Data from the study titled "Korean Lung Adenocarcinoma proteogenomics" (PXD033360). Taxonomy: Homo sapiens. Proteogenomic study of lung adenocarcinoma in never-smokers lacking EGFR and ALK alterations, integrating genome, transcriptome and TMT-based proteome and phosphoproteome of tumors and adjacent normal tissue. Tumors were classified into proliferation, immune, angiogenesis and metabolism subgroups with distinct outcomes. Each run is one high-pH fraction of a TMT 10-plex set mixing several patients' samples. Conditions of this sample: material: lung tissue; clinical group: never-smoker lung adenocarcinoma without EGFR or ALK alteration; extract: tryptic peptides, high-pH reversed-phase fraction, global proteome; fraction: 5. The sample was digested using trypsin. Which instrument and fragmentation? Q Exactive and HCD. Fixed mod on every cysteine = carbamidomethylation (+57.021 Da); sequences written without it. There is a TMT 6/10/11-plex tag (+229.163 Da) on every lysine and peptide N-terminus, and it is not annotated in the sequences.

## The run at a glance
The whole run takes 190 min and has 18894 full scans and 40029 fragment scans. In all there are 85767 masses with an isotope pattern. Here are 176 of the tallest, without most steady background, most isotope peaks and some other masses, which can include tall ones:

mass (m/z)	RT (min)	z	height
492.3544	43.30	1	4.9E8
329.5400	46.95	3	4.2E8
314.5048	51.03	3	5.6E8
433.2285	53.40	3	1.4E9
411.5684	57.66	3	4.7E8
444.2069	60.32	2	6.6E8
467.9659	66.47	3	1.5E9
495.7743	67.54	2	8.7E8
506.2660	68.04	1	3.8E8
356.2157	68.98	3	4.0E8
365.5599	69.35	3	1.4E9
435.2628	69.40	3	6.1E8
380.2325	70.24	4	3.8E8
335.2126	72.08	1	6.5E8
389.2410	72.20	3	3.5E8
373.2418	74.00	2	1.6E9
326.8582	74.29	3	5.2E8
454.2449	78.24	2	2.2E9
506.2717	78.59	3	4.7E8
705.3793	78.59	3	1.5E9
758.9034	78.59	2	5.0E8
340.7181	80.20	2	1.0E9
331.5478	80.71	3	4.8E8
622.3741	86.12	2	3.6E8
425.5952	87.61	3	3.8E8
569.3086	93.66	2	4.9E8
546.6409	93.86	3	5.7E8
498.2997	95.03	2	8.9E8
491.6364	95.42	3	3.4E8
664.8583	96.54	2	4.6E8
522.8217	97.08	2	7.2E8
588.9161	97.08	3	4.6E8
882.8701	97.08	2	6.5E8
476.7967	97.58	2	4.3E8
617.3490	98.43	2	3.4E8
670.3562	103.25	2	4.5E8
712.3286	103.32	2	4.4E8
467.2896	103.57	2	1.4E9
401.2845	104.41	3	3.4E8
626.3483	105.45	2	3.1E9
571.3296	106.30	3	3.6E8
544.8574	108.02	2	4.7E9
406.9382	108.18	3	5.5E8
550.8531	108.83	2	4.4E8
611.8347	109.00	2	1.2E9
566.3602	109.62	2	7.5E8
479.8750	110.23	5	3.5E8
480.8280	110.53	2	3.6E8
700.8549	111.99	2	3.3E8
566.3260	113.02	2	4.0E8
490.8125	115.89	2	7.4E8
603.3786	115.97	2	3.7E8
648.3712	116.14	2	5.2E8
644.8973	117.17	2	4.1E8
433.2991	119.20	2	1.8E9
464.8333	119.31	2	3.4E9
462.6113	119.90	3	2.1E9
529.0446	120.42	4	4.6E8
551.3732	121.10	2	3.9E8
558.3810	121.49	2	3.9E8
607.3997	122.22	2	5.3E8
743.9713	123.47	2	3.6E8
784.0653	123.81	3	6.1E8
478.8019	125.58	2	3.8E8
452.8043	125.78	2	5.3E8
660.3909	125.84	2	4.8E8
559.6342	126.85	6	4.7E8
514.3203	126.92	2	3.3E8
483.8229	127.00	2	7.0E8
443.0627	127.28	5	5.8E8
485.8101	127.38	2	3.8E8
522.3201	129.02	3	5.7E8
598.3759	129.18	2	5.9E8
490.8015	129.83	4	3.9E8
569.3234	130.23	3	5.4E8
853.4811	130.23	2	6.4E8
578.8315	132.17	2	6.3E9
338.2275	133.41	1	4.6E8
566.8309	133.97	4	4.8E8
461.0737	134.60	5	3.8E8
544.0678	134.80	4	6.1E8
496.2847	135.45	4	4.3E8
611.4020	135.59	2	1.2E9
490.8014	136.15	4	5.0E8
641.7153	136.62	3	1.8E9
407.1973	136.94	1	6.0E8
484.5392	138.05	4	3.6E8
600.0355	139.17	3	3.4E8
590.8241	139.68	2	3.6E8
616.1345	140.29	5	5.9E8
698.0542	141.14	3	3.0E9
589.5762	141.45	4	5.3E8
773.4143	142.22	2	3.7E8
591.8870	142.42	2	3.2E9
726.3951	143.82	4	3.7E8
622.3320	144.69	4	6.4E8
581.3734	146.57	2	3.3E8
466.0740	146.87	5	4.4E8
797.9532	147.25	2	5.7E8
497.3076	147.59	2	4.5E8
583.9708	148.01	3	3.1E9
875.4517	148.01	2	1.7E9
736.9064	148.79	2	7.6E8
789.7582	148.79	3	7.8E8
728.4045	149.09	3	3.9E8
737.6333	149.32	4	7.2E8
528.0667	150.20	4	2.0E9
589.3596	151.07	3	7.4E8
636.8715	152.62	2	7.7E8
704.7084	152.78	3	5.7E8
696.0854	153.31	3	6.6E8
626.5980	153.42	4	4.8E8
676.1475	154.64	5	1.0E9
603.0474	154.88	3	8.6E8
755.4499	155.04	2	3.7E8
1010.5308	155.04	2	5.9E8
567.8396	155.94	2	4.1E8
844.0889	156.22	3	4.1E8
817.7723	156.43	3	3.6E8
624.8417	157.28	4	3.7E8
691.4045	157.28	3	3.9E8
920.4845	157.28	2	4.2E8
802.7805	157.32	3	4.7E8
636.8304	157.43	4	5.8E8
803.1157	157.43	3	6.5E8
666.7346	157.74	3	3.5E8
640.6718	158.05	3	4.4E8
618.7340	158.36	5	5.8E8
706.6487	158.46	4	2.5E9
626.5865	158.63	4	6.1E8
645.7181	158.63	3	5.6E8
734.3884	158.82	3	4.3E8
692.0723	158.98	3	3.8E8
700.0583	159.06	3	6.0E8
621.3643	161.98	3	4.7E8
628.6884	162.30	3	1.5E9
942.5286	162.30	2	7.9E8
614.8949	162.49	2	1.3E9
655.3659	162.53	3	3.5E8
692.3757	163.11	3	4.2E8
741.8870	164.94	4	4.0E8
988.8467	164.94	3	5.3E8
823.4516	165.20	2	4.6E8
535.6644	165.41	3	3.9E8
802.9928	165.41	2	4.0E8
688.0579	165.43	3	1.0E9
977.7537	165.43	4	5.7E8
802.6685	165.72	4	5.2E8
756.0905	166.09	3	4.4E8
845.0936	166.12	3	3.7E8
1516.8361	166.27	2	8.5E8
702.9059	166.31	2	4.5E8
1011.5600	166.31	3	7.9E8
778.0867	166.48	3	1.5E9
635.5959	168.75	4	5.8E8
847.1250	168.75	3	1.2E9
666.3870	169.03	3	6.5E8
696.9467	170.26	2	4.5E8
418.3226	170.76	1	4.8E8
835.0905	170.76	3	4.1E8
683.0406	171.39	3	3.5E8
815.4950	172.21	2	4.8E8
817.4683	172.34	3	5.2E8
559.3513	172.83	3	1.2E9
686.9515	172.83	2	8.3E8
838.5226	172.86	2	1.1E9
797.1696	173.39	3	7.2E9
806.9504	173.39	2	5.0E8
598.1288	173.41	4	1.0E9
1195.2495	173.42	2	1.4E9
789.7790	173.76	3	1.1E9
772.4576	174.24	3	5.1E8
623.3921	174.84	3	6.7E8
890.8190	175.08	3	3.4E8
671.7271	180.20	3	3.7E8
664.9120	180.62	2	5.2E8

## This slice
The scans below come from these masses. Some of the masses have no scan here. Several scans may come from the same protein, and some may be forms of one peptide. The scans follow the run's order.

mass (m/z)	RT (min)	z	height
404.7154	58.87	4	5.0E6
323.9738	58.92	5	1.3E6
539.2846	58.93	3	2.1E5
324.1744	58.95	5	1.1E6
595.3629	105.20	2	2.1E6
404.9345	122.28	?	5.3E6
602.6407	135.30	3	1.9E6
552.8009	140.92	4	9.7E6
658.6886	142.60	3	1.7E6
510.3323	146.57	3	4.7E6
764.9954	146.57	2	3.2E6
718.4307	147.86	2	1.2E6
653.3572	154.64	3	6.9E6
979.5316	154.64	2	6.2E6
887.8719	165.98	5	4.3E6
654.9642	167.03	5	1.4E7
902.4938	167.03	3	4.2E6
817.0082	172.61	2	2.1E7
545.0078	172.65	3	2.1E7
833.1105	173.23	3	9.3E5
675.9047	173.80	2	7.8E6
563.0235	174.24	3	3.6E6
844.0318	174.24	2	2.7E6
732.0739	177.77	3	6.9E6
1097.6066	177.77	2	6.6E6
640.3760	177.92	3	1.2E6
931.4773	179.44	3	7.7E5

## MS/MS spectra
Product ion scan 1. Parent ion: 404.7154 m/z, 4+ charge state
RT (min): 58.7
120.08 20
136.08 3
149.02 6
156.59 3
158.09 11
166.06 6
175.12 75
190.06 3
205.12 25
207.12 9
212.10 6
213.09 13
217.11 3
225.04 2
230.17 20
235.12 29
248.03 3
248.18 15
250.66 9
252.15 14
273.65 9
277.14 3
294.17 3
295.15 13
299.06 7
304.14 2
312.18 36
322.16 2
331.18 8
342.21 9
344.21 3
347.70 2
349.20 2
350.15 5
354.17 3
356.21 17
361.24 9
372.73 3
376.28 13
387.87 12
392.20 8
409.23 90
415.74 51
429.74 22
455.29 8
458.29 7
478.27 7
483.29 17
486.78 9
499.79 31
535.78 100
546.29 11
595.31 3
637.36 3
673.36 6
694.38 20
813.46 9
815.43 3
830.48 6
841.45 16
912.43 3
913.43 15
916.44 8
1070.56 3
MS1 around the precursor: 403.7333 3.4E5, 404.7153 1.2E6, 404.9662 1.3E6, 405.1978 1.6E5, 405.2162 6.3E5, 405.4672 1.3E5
Putative peptide: GGRPGGFPDHPHR [confident]
Source protein: Pirin (PIR, O00625)
Fragment assignments: 535.78 (b9++), 409.23 (y3), 175.12 (y1), 312.18 (y2), 235.12 (HP internal), 205.12 (y3++), 429.74 (b7++), 230.17 (intact tag), 694.38 (b6-NH3), 120.08 (immonium F), 356.21 (b6++), 483.29 (b3-NH3), 841.45 (b7-NH3), 295.15 (y2-NH3), 213.09 (PD internal), 546.29 (y4), 158.09 (y1-NH3), 207.12 (HP-CO internal), 250.66 (b3++), 273.65 (y4++), 392.20 (y3-NH3), 478.27 (b8++), 212.10 (PGG internal), 350.15 (PDH internal), 1070.56 (b9), 595.31 (b10-H2O++), 637.36 (b5-NH3), 344.21 (b2), 156.59 (y2++), 294.17 (y2-H2O), 347.70 (b6-NH3++)

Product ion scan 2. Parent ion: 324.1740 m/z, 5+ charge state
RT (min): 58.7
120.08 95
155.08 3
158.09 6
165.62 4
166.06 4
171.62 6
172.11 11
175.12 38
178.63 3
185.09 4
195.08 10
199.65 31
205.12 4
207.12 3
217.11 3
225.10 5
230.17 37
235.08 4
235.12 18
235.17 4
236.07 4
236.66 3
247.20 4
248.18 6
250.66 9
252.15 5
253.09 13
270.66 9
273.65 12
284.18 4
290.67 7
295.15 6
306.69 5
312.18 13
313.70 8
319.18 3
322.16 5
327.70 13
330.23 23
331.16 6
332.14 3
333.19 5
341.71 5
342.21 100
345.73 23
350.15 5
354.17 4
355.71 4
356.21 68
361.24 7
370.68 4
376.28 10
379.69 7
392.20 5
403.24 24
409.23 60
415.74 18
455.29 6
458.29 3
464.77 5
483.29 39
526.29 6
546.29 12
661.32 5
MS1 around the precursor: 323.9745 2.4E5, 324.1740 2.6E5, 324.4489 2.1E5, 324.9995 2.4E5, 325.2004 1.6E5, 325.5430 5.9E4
Putative peptide: GGRPGGFPDHPHR isolated at M+1 [confident]
Source protein: Pirin (PIR, O00625)
Fragment assignments: 120.08 (immonium F), 356.21 (b6++), 409.23 (y3), 483.29 (b3-NH3), 175.12 (y1), 230.17 (intact tag), 235.12 (HP internal), 327.70 (b5++), 253.09 (DH internal), 312.18 (y2), 273.65 (y4++), 546.29 (y4), 250.66 (b3++), 290.67 (b4-NH3++), 379.69 (y6++), 158.09 (y1-NH3), 331.16 (y5++), 295.15 (y2-NH3), 350.15 (PDH internal), 225.10 (DH-CO internal), 392.20 (y3-NH3), 661.32 (y5), 322.16 (y5-H2O++), 205.12 (y3++), 370.68 (y6-H2O++), 319.18 (b5-NH3++), 207.12 (HP-CO internal), 155.08 (PG internal)

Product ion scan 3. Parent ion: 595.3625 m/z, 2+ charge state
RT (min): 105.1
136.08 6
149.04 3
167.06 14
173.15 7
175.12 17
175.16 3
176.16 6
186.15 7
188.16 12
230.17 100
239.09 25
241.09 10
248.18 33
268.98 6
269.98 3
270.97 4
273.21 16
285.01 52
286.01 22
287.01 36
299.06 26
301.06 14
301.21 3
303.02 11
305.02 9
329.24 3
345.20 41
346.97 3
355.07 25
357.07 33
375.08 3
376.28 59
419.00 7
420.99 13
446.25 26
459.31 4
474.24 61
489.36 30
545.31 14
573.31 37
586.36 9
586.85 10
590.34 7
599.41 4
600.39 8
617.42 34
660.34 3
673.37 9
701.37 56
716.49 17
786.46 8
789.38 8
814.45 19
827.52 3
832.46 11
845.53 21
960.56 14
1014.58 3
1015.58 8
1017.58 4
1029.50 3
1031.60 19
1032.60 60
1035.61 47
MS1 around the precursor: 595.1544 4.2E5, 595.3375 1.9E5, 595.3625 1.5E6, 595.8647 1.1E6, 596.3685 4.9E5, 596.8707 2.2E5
Putative peptide: DEVGALK [fairly confident]
Source protein: Multimerin-2 (MMRN2, Q9H8L6)
Fragment assignments: 230.17 (intact tag), 474.24 (b2), 376.28 (y1), 701.37 (b5), 345.20 (b1), 573.31 (b3), 617.42 (y4), 489.36 (y2), 446.25 (a2), 845.53 (y6), 814.45 (b6), 716.49 (y5), 545.31 (a3), 586.85 (precursor-NH3++), 673.37 (a5), 586.36 (precursor-H2O++), 786.46 (a6), 600.39 (y4-NH3), 599.41 (y4-H2O), 827.52 (y6-H2O)

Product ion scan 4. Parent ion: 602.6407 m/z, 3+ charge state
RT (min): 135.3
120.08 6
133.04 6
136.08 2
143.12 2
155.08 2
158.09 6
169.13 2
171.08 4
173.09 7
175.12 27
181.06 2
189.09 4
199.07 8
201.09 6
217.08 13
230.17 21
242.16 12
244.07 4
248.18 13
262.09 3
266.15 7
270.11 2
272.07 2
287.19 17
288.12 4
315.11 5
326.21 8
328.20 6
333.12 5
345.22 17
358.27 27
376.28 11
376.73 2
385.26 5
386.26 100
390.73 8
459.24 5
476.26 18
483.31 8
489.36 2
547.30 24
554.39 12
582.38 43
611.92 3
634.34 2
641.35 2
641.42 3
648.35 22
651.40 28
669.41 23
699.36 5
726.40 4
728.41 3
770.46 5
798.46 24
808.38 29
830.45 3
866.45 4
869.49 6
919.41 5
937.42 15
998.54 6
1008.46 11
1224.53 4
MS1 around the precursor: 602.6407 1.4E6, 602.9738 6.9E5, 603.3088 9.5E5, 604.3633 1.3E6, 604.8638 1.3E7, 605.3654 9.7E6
Putative peptide: GVPVSEAECTAMGLR [confident]
Source protein: Mitochondrial amidoxime reducing component 2 (MTARC2, Q969Z3) (or a close relative)
Fragment assignments: 386.26 (b2), 582.38 (b4), 808.38 (y7), 651.40 (b5-H2O), 358.27 (a2), 175.12 (y1), 547.30 (y5), 798.46 (b6), 669.41 (b5), 648.35 (y6), 230.17 (intact tag), 476.26 (y4), 287.19 (b1), 345.22 (y3), 937.42 (y8), 217.08 (SE internal), 554.39 (a4), 1008.46 (y9), 483.31 (b3), 199.07 (SE-H2O internal), 173.09 (TA internal), 158.09 (y1-NH3), 869.49 (b7), 133.04 (immonium C(cam)), 201.09 (EA internal), 998.54 (b8), 328.20 (y3-NH3), 770.46 (a6), 333.12 (CTA internal), 919.41 (y8-H2O), 315.11 (CTA-H2O internal), 459.24 (y4-NH3), 244.07 (CT-H2O internal), 1224.53 (y11), 189.09 (SE-CO internal), 288.12 (SEA internal), 641.42 (a5), 262.09 (CT internal), 155.08 (TA-H2O internal), 270.11 (SEA-H2O internal)

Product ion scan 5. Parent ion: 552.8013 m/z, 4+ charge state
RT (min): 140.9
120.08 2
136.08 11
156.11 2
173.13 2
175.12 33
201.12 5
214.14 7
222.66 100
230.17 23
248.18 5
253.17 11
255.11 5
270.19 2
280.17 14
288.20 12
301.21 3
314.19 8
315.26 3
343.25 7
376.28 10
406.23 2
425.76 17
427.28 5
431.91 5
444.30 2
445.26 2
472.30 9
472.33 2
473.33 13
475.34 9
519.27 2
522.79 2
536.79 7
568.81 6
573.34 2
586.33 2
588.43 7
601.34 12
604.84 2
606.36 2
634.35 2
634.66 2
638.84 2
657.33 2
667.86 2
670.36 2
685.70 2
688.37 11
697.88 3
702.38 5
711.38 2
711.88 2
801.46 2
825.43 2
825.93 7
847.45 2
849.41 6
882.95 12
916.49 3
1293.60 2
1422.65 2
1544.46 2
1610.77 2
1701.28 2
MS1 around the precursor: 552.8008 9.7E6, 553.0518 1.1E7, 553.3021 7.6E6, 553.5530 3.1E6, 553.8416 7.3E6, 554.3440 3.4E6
Putative peptide: IEESIDRVYSLDDIRR [confident]
Source protein: DNA replication licensing factor MCM6 (MCM6, Q14566)
Fragment assignments: 222.66 (y3++), 175.12 (y1), 230.17 (intact tag), 280.17 (y4++), 882.95 (b13++), 601.34 (b3), 688.37 (b4), 136.08 (immonium Y), 472.30 (b2), 314.19 (y2-NH3), 214.14 (y3-NH3++), 343.25 (b1), 536.79 (b7++), 568.81 (y9++), 702.38 (b10-H2O++), 427.28 (y3-NH3), 201.12 (SI internal), 916.49 (b6), 315.26 (a1), 444.30 (y3), 519.27 (y8++), 667.86 (b9++), 670.36 (b4-H2O), 270.19 (IR internal), 586.33 (b8++), 801.46 (b5), 825.43 (b12++), 711.88 (b10++ isotope), 711.38 (b10++), 657.33 (y5-NH3), 573.34 (a3), 173.13 (SI-CO internal)

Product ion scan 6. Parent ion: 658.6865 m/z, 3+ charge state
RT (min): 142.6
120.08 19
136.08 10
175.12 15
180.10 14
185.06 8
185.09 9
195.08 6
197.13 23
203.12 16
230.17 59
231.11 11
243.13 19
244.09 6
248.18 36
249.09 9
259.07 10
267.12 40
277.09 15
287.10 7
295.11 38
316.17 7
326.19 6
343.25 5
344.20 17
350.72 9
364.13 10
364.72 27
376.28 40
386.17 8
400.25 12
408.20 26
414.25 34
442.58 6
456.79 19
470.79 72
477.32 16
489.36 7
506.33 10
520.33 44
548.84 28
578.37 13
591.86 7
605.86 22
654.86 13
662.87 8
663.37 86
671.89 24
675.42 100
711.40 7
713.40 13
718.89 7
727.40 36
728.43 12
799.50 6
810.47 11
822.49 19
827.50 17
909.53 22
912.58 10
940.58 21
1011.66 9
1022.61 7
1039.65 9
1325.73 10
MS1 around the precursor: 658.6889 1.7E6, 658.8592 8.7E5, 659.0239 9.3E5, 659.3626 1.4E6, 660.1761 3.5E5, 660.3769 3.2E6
Putative peptide: RVNEVIVGNDQLM[Oxidation]EI [confident]
Source protein: Translation initiation factor eIF2B subunit gamma (EIF2B3, Q9NR50)
Fragment assignments: 663.37 (b10++), 470.79 (b6++), 230.17 (intact tag), 520.33 (b7++), 727.40 (b11++), 414.25 (b5++), 548.84 (b8++), 364.72 (b4++), 605.86 (b9++), 940.58 (b6), 243.13 (y2-H2O), 827.50 (b5), 654.86 (b10-NH3++), 728.43 (b4), 810.47 (b5-NH3), 1325.73 (b10), 912.58 (a6), 1039.65 (b7), 1011.66 (a7), 386.17 (VGND internal), 718.89 (b11-NH3++), 287.10 (GND internal), 1022.61 (b7-NH3), 711.40 (b4-NH3), 799.50 (a5)

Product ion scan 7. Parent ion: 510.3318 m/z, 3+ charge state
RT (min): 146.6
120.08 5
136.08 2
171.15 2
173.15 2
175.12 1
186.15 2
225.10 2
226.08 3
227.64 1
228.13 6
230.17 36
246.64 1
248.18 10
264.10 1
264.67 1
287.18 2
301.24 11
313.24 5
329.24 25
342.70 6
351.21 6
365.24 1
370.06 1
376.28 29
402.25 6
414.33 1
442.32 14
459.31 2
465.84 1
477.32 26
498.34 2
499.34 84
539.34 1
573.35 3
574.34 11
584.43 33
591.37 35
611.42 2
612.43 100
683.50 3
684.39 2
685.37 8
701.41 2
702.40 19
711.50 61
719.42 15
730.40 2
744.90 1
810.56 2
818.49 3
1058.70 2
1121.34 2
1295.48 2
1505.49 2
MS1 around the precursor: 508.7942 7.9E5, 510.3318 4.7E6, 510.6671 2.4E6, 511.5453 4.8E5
Putative peptide: VLGIVVQNTK [confident]
Source protein: Adhesion G-protein coupled receptor G1 (ADGRG1, Q9Y653)
Fragment assignments: 612.43 (b4), 499.34 (b3), 711.50 (b5), 230.17 (intact tag), 591.37 (y3), 584.43 (a4), 376.28 (y1), 477.32 (y2), 329.24 (b1), 702.40 (y4-NH3), 719.42 (y4), 442.32 (b2), 301.24 (a1), 574.34 (y3-NH3), 351.21 (y4-H2O++), 228.13 (VQ internal), 683.50 (a5), 818.49 (y5), 573.35 (y3-H2O), 459.31 (y2-H2O), 810.56 (b6), 701.41 (y4-H2O), 287.18 (y3-H2O++), 414.33 (a2)

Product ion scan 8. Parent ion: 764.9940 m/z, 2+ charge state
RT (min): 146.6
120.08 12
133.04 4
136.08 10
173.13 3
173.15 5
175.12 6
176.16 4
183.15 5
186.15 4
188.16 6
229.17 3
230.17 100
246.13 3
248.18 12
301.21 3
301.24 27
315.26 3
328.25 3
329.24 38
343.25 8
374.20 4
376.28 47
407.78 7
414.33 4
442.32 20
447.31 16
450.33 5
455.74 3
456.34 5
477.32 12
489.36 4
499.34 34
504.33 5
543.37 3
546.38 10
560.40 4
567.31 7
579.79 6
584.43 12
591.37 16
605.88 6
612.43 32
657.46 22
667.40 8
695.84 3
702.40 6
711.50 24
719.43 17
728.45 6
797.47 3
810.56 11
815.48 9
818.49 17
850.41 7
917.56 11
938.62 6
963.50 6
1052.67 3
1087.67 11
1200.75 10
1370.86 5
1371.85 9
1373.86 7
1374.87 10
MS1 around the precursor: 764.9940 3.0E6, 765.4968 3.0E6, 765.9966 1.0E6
The same neutral mass as scan 7, at another charge and at about the same time. Recurring here: scan 7's b4, b5, b6, y1, y2, y3, y4 and y5.
Putative peptide: VLGIVVQNTK [confident]
Source protein: Adhesion G-protein coupled receptor G1 (ADGRG1, Q9Y653)
Fragment assignments: 230.17 (intact tag), 376.28 (y1), 329.24 (b1), 499.34 (b3), 612.43 (b4), 301.24 (a1), 711.50 (b5), 442.32 (b2), 719.43 (y4), 818.49 (y5), 591.37 (y3), 477.32 (y2), 584.43 (a4), 917.56 (y6), 810.56 (b6), 1087.67 (y8), 1200.75 (y9), 938.62 (b7), 702.40 (y4-NH3), 414.33 (a2), 1052.67 (b8)
Probable second peptide in the scan: IISNASCTTNCLAPLAK, 3+, precursor 764.75. Ions: 447.31 (y2), 456.34 (b2), 543.37 (b3), 560.40 (y3), 728.45 (b5), 815.48 (b6)

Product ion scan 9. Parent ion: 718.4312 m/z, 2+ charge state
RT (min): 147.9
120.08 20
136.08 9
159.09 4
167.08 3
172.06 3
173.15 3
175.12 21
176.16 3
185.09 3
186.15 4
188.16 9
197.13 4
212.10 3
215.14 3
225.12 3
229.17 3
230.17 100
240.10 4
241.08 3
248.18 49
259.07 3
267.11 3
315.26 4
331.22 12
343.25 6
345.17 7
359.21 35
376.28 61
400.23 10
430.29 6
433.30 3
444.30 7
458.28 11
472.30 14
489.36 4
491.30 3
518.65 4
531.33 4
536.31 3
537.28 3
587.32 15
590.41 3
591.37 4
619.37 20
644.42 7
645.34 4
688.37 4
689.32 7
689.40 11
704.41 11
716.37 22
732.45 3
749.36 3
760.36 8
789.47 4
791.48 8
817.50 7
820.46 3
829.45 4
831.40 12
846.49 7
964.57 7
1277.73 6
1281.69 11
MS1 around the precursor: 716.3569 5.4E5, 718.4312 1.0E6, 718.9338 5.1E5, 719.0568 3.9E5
Putative peptide: Q[Deamidated]IFLGGVDK [confident]
Source protein: ADP/ATP translocase 2 (SLC25A5, P05141) (or a close relative)
Fragment assignments: 230.17 (intact tag), 376.28 (y1), 359.21 (b1), 619.37 (b3), 120.08 (immonium F), 472.30 (b2), 331.22 (a1), 704.41 (y5), 846.49 (b6), 444.30 (a2), 964.57 (y7), 817.50 (y6), 591.37 (a3), 789.47 (b5), 732.45 (b4), 491.30 (y2)

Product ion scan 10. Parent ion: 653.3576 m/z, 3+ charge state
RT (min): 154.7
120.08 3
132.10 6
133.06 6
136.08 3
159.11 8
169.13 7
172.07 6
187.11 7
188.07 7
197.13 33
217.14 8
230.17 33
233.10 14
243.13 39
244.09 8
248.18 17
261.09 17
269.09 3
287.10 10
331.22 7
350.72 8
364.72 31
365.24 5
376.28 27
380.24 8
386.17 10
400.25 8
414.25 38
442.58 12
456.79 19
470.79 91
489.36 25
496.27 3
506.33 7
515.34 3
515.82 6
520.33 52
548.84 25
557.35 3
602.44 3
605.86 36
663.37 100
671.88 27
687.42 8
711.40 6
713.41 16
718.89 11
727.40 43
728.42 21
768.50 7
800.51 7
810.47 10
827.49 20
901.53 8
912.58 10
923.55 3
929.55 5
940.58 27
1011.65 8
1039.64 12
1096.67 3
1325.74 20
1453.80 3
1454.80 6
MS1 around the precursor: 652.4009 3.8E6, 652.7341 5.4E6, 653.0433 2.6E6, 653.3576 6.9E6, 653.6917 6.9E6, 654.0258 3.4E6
Against scan 6, the neutral mass is about 15.99 Da lighter. Shared peaks include that scan's b6++, b7, b7++, b8++, b9++, b10, b10++ and b11++.
Putative peptide: RVNEVIVGNDQLMEI [confident]
Source protein: Translation initiation factor eIF2B subunit gamma (EIF2B3, Q9NR50)
Fragment assignments: 663.37 (b10++), 470.79 (b6++), 520.33 (b7++), 727.40 (b11++), 243.13 (y2-H2O), 414.25 (b5++), 605.86 (b9++), 230.17 (intact tag), 364.72 (b4++), 940.58 (b6), 548.84 (b8++), 728.42 (b4), 827.49 (b5), 1325.74 (b10), 261.09 (ME internal), 233.10 (ME-CO internal), 1039.64 (b7), 718.89 (b11-NH3++), 287.10 (GND internal), 912.58 (a6), 386.17 (VGND internal), 810.47 (b5-NH3), 244.09 (NE internal), 1011.65 (a7), 132.10 (y1), 711.40 (b4-NH3), 172.07 (GN internal), 1454.80 (b11 isotope), 1453.80 (b11), 1096.67 (b8), 923.55 (b6-NH3)

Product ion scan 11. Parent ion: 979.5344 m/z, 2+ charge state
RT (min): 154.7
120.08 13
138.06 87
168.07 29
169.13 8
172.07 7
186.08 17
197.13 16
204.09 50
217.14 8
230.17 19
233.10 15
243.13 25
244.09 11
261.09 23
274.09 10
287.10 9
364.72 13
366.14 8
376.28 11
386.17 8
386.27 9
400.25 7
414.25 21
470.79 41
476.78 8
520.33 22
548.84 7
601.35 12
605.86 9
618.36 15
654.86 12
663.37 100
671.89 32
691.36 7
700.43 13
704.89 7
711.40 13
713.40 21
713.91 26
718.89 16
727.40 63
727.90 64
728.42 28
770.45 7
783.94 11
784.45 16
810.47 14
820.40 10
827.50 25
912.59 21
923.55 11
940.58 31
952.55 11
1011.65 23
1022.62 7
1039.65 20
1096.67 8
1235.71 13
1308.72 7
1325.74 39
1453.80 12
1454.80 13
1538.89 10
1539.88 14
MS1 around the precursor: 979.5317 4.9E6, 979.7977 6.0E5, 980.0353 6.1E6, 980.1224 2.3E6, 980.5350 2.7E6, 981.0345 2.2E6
Same neutral mass as scan 10, at another charge and at about the same time. Shared peaks include that scan's b7++, b8, b8++, b9++, b10, b10++, b11 and b11++.
Putative peptide: RVNEVIVGNDQLMEI [confident]
Source protein: Translation initiation factor eIF2B subunit gamma (EIF2B3, Q9NR50)
Fragment assignments: 663.37 (b10++), 727.90 (b11++ isotope), 727.40 (b11++), 1325.74 (b10), 940.58 (b6), 728.42 (b4), 827.50 (b5), 243.13 (y2-H2O), 1011.65 (a7), 520.33 (b7++), 912.59 (a6), 1039.65 (b7), 230.17 (intact tag), 784.45 (b12++ isotope), 718.89 (b11-NH3++), 810.47 (b5-NH3), 711.40 (b4-NH3), 700.43 (a4), 1454.80 (b11 isotope), 1453.80 (b11), 654.86 (b10-NH3++), 783.94 (b12++), 923.55 (b6-NH3), 605.86 (b9++), 386.27 (b1), 287.10 (GND internal), 386.17 (VGND internal), 1096.67 (b8), 1308.72 (b10-NH3), 548.84 (b8++), 1022.62 (b7-NH3)

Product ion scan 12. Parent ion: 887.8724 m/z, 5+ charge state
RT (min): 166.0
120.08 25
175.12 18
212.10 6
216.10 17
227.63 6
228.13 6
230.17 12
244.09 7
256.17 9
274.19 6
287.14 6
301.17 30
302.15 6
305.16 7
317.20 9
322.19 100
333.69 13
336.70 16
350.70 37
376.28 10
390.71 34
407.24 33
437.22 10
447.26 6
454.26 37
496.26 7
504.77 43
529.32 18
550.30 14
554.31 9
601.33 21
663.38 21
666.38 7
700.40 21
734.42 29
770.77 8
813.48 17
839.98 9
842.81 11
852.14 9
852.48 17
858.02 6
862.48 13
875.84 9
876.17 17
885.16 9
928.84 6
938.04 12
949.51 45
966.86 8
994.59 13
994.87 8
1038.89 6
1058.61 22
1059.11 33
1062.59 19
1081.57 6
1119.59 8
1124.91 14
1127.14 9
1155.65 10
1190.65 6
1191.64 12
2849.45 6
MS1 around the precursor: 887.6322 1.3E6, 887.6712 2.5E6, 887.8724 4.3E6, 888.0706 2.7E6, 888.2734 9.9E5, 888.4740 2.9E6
Putative peptide: SHFVLIAGEPLREPVIQHGPFVMNTNEEISQAILDFR isolated at M+2 [fairly confident]
Source protein: Pirin (PIR, O00625)
Fragment assignments: 322.19 (y2), 949.51 (y8), 350.70 (b4++), 454.26 (b2), 1059.11 (b17++ isotope), 407.24 (b5++), 301.17 (b3++), 734.42 (y6), 120.08 (immonium F), 1058.61 (b17++), 601.33 (b3), 700.40 (b4), 663.38 (y5), 1062.59 (y9), 175.12 (y1), 216.10 (NT internal), 813.48 (b5), 852.48 (b21+++ isotope), 550.30 (y4), 862.48 (y7), 994.59 (b16++), 1191.64 (y10), 230.17 (intact tag), 938.04 (b15++), 437.22 (y3), 1155.65 (b19++), 1127.14 (b18++), 317.20 (b1), 839.98 (b13++), 852.14 (b21+++), 885.16 (b22+++), 770.77 (b19+++), 966.86 (b24+++), 305.16 (y2-NH3), 244.09 (NE internal), 302.15 (GPF internal), 928.84 (b23+++), 287.14 (SQA internal), 1081.57 (b27+++), 227.63 (b2++)

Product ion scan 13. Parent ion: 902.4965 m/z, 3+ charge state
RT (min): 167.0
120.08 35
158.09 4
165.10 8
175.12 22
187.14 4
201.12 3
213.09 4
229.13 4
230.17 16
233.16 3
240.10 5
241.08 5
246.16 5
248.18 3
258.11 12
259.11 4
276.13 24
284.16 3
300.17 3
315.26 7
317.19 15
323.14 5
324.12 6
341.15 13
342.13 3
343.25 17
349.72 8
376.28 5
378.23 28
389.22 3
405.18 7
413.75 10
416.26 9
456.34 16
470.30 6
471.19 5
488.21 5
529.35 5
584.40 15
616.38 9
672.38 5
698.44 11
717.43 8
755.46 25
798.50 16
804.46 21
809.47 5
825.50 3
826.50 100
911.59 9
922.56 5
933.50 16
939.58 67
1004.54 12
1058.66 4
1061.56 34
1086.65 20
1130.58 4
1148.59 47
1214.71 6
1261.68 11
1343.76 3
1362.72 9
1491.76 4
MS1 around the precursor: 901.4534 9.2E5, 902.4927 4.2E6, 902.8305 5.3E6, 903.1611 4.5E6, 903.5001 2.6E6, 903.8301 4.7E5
Putative peptide: IIQNGAIFQETLSGAESTSLVAAR [confident]
Source protein: Ephrin type-B receptor 2 (EPHB2, P29323)
Fragment assignments: 826.50 (b6), 939.58 (b7), 1148.59 (y12), 120.08 (immonium F), 1061.56 (y11), 755.46 (b5), 276.13 (FQ internal), 175.12 (y1), 804.46 (y8), 1086.65 (b8), 343.25 (b1), 456.34 (b2), 933.50 (y9), 230.17 (intact tag), 798.50 (a6), 317.19 (y3), 584.40 (b3), 1004.54 (y10), 258.11 (QE internal), 698.44 (b4), 1261.68 (y13), 911.59 (a7), 416.26 (y4), 1362.72 (y14), 616.38 (y6), 717.43 (y7), 405.18 (FQE internal), 315.26 (a1), 1214.71 (b9), 246.16 (y2), 240.10 (QE-H2O internal), 922.56 (b7-NH3), 809.47 (b6-NH3), 529.35 (y5), 1130.58 (y12-H2O), 158.09 (y1-NH3), 1058.66 (a8), 229.13 (y2-NH3), 1491.76 (y15), 300.17 (y3-NH3), 201.12 (LS internal), 389.22 (IFQ internal), 1343.76 (b10)

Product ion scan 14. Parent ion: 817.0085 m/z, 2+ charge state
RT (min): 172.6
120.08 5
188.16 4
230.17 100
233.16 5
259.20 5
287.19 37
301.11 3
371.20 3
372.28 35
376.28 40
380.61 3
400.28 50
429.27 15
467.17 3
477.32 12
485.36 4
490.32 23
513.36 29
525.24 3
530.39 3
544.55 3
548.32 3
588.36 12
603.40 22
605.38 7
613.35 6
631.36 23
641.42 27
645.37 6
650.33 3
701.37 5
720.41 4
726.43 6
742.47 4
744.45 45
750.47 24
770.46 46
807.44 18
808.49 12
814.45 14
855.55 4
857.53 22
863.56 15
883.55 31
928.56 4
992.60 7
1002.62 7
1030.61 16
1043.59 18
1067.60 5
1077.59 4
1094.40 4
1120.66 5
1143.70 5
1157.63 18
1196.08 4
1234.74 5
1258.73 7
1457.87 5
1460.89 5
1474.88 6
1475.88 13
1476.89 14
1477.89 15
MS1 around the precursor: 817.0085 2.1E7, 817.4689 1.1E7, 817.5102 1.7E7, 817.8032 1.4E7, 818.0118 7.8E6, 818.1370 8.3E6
Putative peptide: GILQELFLNK [confident]
Source protein: Serine/threonine-protein phosphatase 1 regulatory subunit 10 (PPP1R10, Q96QC0)
Fragment assignments: 230.17 (intact tag), 400.28 (b2), 770.46 (b5), 376.28 (y1), 287.19 (b1), 372.28 (a2), 883.55 (b6), 513.36 (b3), 641.42 (b4), 750.47 (y4), 490.32 (y2), 603.40 (y3), 1030.61 (b7), 863.56 (y5), 808.49 (precursor-NH3++), 992.60 (y6), 1002.62 (a7), 120.08 (immonium F), 1143.70 (b8), 1120.66 (y7), 259.20 (a1), 742.47 (a5), 855.55 (a6), 485.36 (a3), 371.20 (LQE internal)
Probable second peptide in the scan: QATTIIADNIIFLSDQTK, 3+, precursor 817.47. Ions: 429.27 (b2), 477.32 (y2), 605.38 (y3), 631.36 (b4), 720.41 (y4), 744.45 (b5), 807.44 (y5), 857.53 (b6), 1043.59 (b8), 1067.60 (y7), 1157.63 (b9)

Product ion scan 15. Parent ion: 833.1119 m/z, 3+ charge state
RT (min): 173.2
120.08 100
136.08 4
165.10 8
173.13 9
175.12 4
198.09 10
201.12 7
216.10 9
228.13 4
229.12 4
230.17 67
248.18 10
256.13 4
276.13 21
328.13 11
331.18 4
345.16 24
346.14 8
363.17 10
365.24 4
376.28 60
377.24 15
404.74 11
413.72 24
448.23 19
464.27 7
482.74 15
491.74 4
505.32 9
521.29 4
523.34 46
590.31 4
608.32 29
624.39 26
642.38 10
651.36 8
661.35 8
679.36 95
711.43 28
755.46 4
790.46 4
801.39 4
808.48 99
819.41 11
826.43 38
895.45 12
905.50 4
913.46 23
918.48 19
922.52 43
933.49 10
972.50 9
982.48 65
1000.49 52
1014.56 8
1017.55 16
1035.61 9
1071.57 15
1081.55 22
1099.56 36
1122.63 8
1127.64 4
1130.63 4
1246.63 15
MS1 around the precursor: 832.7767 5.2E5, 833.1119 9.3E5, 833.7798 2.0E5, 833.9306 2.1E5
Putative peptide: FSGSAFSSVFQSINPSTFK isolated at M+1 [confident]
Source protein: FYVE, RhoGEF and PH domain-containing protein 5 (FGD5, Q6ZNL6)
Fragment assignments: 120.08 (immonium F), 808.48 (y5), 679.36 (b5), 230.17 (intact tag), 982.48 (b8-H2O), 376.28 (y1), 1000.49 (b8), 523.34 (y2), 922.52 (y6), 826.43 (b6), 1099.56 (b9), 608.32 (b4), 711.43 (y4), 624.39 (y3), 345.16 (FQS-H2O internal), 913.46 (b7), 1081.55 (b9-H2O), 276.13 (FQ internal), 377.24 (b1), 1246.63 (b10), 1071.57 (a9), 895.45 (b7-H2O), 404.74 (y5++), 363.17 (FQS internal), 198.09 (QS-H2O internal), 1035.61 (y7), 216.10 (QS internal), 173.13 (SI-CO internal), 972.50 (a8), 651.36 (a5), 1122.63 (y8), 661.35 (b5-H2O), 201.12 (SI internal), 464.27 (b2), 521.29 (b3), 790.46 (y5-H2O), 228.13 (IN internal), 590.31 (b4-H2O), 905.50 (y6-NH3)

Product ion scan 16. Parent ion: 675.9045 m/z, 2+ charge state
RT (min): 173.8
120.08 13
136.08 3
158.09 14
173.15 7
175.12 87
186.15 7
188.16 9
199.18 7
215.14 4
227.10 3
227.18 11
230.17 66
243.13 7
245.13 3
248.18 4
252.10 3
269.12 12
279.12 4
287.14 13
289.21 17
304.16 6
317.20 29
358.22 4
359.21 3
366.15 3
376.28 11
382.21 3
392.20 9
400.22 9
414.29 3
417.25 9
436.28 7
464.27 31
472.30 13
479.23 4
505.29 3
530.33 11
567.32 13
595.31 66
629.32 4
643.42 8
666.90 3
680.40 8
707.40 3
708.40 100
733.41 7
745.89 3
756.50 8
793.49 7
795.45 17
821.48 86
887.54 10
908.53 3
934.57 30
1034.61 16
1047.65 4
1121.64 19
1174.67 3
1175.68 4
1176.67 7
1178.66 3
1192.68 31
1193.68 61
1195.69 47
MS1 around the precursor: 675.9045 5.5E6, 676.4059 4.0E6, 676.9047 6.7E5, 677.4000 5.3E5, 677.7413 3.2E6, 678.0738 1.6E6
Putative peptide: SFMLLILER [confident]
Source protein: Thyroxine-binding globulin (SERPINA7, P05543)
Fragment assignments: 708.40 (b4), 175.12 (y1), 821.48 (b5), 595.31 (b3), 230.17 (intact tag), 464.27 (b2), 934.57 (b6), 317.20 (b1), 289.21 (a1), 1034.61 (y8), 158.09 (y1-NH3), 567.32 (a3), 120.08 (immonium F), 287.14 (y2-NH3), 530.33 (y4), 227.18 (LL internal), 887.54 (y7), 417.25 (y3), 392.20 (FML internal), 400.22 (y3-NH3), 756.50 (y6), 680.40 (a4), 643.42 (y5), 199.18 (LL-CO internal), 793.49 (a5), 243.13 (LE internal), 436.28 (a2), 304.16 (y2), 358.22 (MLL internal), 279.12 (FM internal), 1047.65 (b7), 215.14 (LE-CO internal), 505.29 (FMLL internal), 245.13 (ML internal), 666.90 (precursor-H2O++)

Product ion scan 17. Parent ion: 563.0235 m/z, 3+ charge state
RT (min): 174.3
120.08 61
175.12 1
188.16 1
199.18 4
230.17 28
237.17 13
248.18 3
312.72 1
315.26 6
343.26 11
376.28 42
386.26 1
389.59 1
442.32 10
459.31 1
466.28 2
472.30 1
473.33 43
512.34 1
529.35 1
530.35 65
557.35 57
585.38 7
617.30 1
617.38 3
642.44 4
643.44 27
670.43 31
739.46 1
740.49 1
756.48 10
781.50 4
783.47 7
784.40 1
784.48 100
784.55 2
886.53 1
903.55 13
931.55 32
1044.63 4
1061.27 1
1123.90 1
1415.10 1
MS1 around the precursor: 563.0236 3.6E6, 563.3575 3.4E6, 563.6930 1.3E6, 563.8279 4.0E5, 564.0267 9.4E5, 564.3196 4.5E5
Putative peptide: IVDLNFLIGPK [confident]
Source protein: General transcription and DNA repair factor IIH helicase/translocase subunit XPB (ERCC3, P19447)
Fragment assignments: 784.48 (b5), 530.35 (y3), 120.08 (immonium F), 557.35 (b3), 473.33 (y2), 376.28 (y1), 931.55 (b6), 670.43 (b4), 230.17 (intact tag), 643.44 (y4), 237.17 (y2++), 903.55 (a6), 343.26 (b1), 756.48 (a5), 442.32 (b2), 315.26 (a1), 1044.63 (b7), 642.44 (a4), 512.34 (y3-H2O)

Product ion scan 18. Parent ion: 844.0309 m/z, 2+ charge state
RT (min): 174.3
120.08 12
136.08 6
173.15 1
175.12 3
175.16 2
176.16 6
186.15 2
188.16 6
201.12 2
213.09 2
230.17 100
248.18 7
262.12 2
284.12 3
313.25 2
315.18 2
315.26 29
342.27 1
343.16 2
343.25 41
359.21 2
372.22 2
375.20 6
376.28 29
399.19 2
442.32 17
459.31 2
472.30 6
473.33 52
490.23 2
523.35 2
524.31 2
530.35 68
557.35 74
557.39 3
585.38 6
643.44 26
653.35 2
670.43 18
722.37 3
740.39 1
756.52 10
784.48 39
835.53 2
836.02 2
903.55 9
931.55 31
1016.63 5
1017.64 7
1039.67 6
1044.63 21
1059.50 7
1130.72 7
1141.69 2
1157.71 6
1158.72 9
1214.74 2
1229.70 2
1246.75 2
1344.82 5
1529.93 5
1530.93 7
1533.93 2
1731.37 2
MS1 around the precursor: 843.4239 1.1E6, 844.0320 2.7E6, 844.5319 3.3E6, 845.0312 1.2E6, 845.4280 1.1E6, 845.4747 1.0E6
Same neutral mass as scan 17, at another charge and at about the same time. Shared peaks include scan 17's b4, b5, b6, b7, y1, y2, y3 and y4.
Putative peptide: IVDLNFLIGPK [confident]
Source protein: General transcription and DNA repair factor IIH helicase/translocase subunit XPB (ERCC3, P19447)
Fragment assignments: 230.17 (intact tag), 557.35 (b3), 530.35 (y3), 473.33 (y2), 343.25 (b1), 784.48 (b5), 931.55 (b6), 376.28 (y1), 315.26 (a1), 643.44 (y4), 1044.63 (b7), 670.43 (b4), 442.32 (b2), 120.08 (immonium F), 756.52 (y5), 903.55 (a6), 1017.64 (y7), 1130.72 (y8), 1157.71 (b8), 375.20 (LNF internal), 1344.82 (y10), 1016.63 (a7), 343.16 (DLN internal), 262.12 (NF internal), 1214.74 (b9), 490.23 (DLNF internal), 835.53 (precursor-NH3++)

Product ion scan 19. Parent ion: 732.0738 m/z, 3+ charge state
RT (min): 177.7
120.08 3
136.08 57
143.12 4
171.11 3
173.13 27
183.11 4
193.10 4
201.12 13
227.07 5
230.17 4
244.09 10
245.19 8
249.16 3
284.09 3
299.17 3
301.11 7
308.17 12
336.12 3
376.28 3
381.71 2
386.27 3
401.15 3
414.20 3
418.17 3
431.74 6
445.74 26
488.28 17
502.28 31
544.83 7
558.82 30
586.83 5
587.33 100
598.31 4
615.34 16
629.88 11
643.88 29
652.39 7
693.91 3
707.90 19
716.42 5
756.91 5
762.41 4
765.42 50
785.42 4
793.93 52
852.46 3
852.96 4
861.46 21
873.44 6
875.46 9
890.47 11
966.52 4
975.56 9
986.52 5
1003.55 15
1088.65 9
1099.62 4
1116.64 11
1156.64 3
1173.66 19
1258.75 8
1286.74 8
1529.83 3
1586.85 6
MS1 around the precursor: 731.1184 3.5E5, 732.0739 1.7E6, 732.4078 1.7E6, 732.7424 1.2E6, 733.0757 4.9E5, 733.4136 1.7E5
Putative peptide: RNDFQLIGIQDGYLSLL [confident]
Source protein: Eukaryotic translation initiation factor 5A-1 (EIF5A, P63241) (or a close relative)
Fragment assignments: 587.33 (b8++), 136.08 (immonium Y), 793.93 (b12++), 765.42 (b11++), 502.28 (b6++), 558.82 (b7++), 643.88 (b9++), 173.13 (LS-CO internal), 445.74 (b5++), 1173.66 (b8), 707.90 (b10++), 615.34 (b3), 1003.55 (b6), 201.12 (LS internal), 308.17 (b3++), 890.47 (b5), 1116.64 (b7), 244.09 (QD internal), 875.46 (b13++), 975.56 (a6), 1088.65 (a7), 245.19 (y2), 1286.74 (b9), 1258.75 (a9), 301.11 (QDG internal), 1586.85 (b12), 873.44 (b5-NH3), 986.52 (b6-NH3), 756.91 (b11-NH3++), 230.17 (intact tag), 966.52 (b15-H2O++), 598.31 (b3-NH3), 1099.62 (b7-NH3), 183.11 (LS-H2O internal), 785.42 (b12-NH3++), 143.12 (IG-CO internal), 762.41 (b4), 414.20 (GIQD internal), 171.11 (IG internal), 299.17 (b3-H2O++), 120.08 (immonium F), 1156.64 (b8-NH3), 1529.83 (b11), 386.27 (b1), 336.12 (DGY internal), 381.71 (b4++)

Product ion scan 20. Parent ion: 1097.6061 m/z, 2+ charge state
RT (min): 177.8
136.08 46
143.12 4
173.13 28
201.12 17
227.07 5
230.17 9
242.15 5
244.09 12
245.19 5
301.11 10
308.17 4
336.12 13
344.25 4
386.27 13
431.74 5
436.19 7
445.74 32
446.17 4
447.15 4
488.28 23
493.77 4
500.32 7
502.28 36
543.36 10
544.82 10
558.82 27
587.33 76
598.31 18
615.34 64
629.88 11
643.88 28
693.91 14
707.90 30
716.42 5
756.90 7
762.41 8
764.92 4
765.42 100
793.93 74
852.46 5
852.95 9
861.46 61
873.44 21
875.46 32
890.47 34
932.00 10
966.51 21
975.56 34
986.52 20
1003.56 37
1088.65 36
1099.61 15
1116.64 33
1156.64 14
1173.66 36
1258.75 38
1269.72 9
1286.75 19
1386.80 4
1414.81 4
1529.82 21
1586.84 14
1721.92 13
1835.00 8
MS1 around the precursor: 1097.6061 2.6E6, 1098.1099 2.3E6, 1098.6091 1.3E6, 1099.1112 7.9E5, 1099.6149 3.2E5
Same neutral mass as scan 19, at another charge and at about the same time. Shared peaks include that scan's b9++, b10++, b11, b11++, b12, b12++, b13++ and y2.
Putative peptide: RNDFQLIGIQDGYLSLL [confident]
Source protein: Eukaryotic translation initiation factor 5A-1 (EIF5A, P63241) (or a close relative)
Fragment assignments: 765.42 (b11++), 587.33 (b8++), 793.93 (b12++), 615.34 (b3), 136.08 (immonium Y), 1258.75 (a9), 1003.56 (b6), 1173.66 (b8), 1088.65 (a7), 975.56 (a6), 890.47 (b5), 1116.64 (b7), 875.46 (b13++), 707.90 (b10++), 173.13 (LS-CO internal), 643.88 (b9++), 873.44 (b5-NH3), 1529.82 (b11), 966.51 (b15-H2O++), 986.52 (b6-NH3), 1286.75 (b9), 598.31 (b3-NH3), 201.12 (LS internal), 1099.61 (b7-NH3), 1156.64 (b8-NH3), 1586.84 (b12), 386.27 (b1), 336.12 (DGY internal), 244.09 (QD internal), 932.00 (b14++), 301.11 (QDG internal), 1269.72 (b9-NH3), 230.17 (intact tag), 762.41 (b4), 500.32 (b2), 756.90 (b11-NH3++), 242.15 (QL internal), 245.19 (y2), 1414.81 (b10), 1386.80 (a10)

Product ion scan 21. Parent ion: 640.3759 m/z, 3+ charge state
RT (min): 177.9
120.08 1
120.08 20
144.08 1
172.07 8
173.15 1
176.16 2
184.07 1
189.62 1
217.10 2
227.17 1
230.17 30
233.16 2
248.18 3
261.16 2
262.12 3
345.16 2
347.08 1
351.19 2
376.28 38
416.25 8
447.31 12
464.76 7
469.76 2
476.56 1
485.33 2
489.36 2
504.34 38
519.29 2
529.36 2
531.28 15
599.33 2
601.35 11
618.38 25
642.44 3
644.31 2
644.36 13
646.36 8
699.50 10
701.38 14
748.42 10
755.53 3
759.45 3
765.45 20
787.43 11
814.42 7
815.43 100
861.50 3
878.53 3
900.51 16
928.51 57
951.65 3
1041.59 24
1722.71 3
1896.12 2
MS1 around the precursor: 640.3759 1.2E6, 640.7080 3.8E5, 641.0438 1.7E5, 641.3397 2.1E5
Putative peptide: WDLGNLLLFNGAK [confident]
Source protein: Lysosomal-trafficking regulator (LYST, Q99698)
Fragment assignments: 815.43 (b5), 928.51 (b6), 376.28 (y1), 504.34 (y3), 230.17 (intact tag), 618.38 (y4), 1041.59 (b7), 765.45 (y5), 120.08 (immonium F), 900.51 (a6), 531.28 (b2), 701.38 (b4), 644.36 (b3), 447.31 (y2), 787.43 (a5), 601.35 (y4-NH3), 748.42 (y5-NH3), 416.25 (b1), 172.07 (GN internal), 878.53 (y6), 861.50 (y6-NH3), 262.12 (FN internal), 261.16 (LF internal), 233.16 (LF-CO internal), 227.17 (LL internal), 144.08 (GN-CO internal)

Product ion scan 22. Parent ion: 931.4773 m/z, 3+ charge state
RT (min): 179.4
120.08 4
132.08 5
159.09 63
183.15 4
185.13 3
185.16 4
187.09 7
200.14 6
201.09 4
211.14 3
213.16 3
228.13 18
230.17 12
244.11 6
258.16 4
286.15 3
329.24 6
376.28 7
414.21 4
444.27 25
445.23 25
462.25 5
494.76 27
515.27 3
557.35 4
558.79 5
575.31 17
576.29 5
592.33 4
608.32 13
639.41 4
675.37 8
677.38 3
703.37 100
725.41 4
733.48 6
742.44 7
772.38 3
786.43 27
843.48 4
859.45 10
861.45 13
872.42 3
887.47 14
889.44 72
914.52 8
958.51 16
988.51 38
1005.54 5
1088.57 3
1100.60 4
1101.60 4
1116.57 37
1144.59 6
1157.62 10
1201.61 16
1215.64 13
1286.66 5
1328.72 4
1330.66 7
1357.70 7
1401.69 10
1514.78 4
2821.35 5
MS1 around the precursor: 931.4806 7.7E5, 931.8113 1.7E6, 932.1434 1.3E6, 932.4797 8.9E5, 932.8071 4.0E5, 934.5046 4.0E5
Putative peptide: not identified

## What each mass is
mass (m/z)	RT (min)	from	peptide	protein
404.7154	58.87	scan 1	GGRPGGFPDHPHR	PIR
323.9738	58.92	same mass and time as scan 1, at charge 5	GGRPGGFPDHPHR	PIR
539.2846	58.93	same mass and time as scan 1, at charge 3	GGRPGGFPDHPHR	PIR
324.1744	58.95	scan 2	GGRPGGFPDHPHR isolated at M+1	PIR
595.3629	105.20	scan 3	DEVGALK	MMRN2
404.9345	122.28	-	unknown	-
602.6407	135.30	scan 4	GVPVSEAECTAMGLR	MTARC2 (or a close relative)
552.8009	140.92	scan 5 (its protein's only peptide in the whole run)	IEESIDRVYSLDDIRR	MCM6 (rests on one peptide)
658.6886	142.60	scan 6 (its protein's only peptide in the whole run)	RVNEVIVGNDQLM[Oxidation]EI	EIF2B3 (rests on one peptide)
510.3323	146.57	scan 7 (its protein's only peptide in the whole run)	VLGIVVQNTK	ADGRG1 (rests on one peptide)
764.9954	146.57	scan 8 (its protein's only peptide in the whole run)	VLGIVVQNTK	ADGRG1 (rests on one peptide)
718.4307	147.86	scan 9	Q[Deamidated]IFLGGVDK	SLC25A5 (or a close relative)
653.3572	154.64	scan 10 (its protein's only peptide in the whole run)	RVNEVIVGNDQLMEI	EIF2B3 (rests on one peptide)
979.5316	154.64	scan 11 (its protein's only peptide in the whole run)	RVNEVIVGNDQLMEI	EIF2B3 (rests on one peptide)
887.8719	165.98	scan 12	SHFVLIAGEPLREPVIQHGPFVMNTNEEISQAILDFR isolated at M+2	PIR
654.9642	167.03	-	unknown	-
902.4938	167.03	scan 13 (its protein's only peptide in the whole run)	IIQNGAIFQETLSGAESTSLVAAR	EPHB2 (rests on one peptide)
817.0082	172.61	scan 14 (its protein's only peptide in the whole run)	GILQELFLNK	PPP1R10 (rests on one peptide)
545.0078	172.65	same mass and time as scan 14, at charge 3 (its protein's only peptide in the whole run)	GILQELFLNK	PPP1R10 (rests on one peptide)
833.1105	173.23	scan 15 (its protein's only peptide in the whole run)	FSGSAFSSVFQSINPSTFK isolated at M+1	FGD5 (rests on one peptide)
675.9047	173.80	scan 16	SFMLLILER	SERPINA7
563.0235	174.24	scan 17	IVDLNFLIGPK	ERCC3
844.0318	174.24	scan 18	IVDLNFLIGPK	ERCC3
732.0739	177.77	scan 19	RNDFQLIGIQDGYLSLL	EIF5A (or a close relative)
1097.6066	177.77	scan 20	RNDFQLIGIQDGYLSLL	EIF5A (or a close relative)
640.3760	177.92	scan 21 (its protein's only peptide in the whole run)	WDLGNLLLFNGAK	LYST (rests on one peptide)
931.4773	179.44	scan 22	unknown	-

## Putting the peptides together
- Scans 1, 2 and 12: 2 peptides of Pirin (PIR, O00625). These scans cover residues 47-59 and 236-272 of its 290 residues.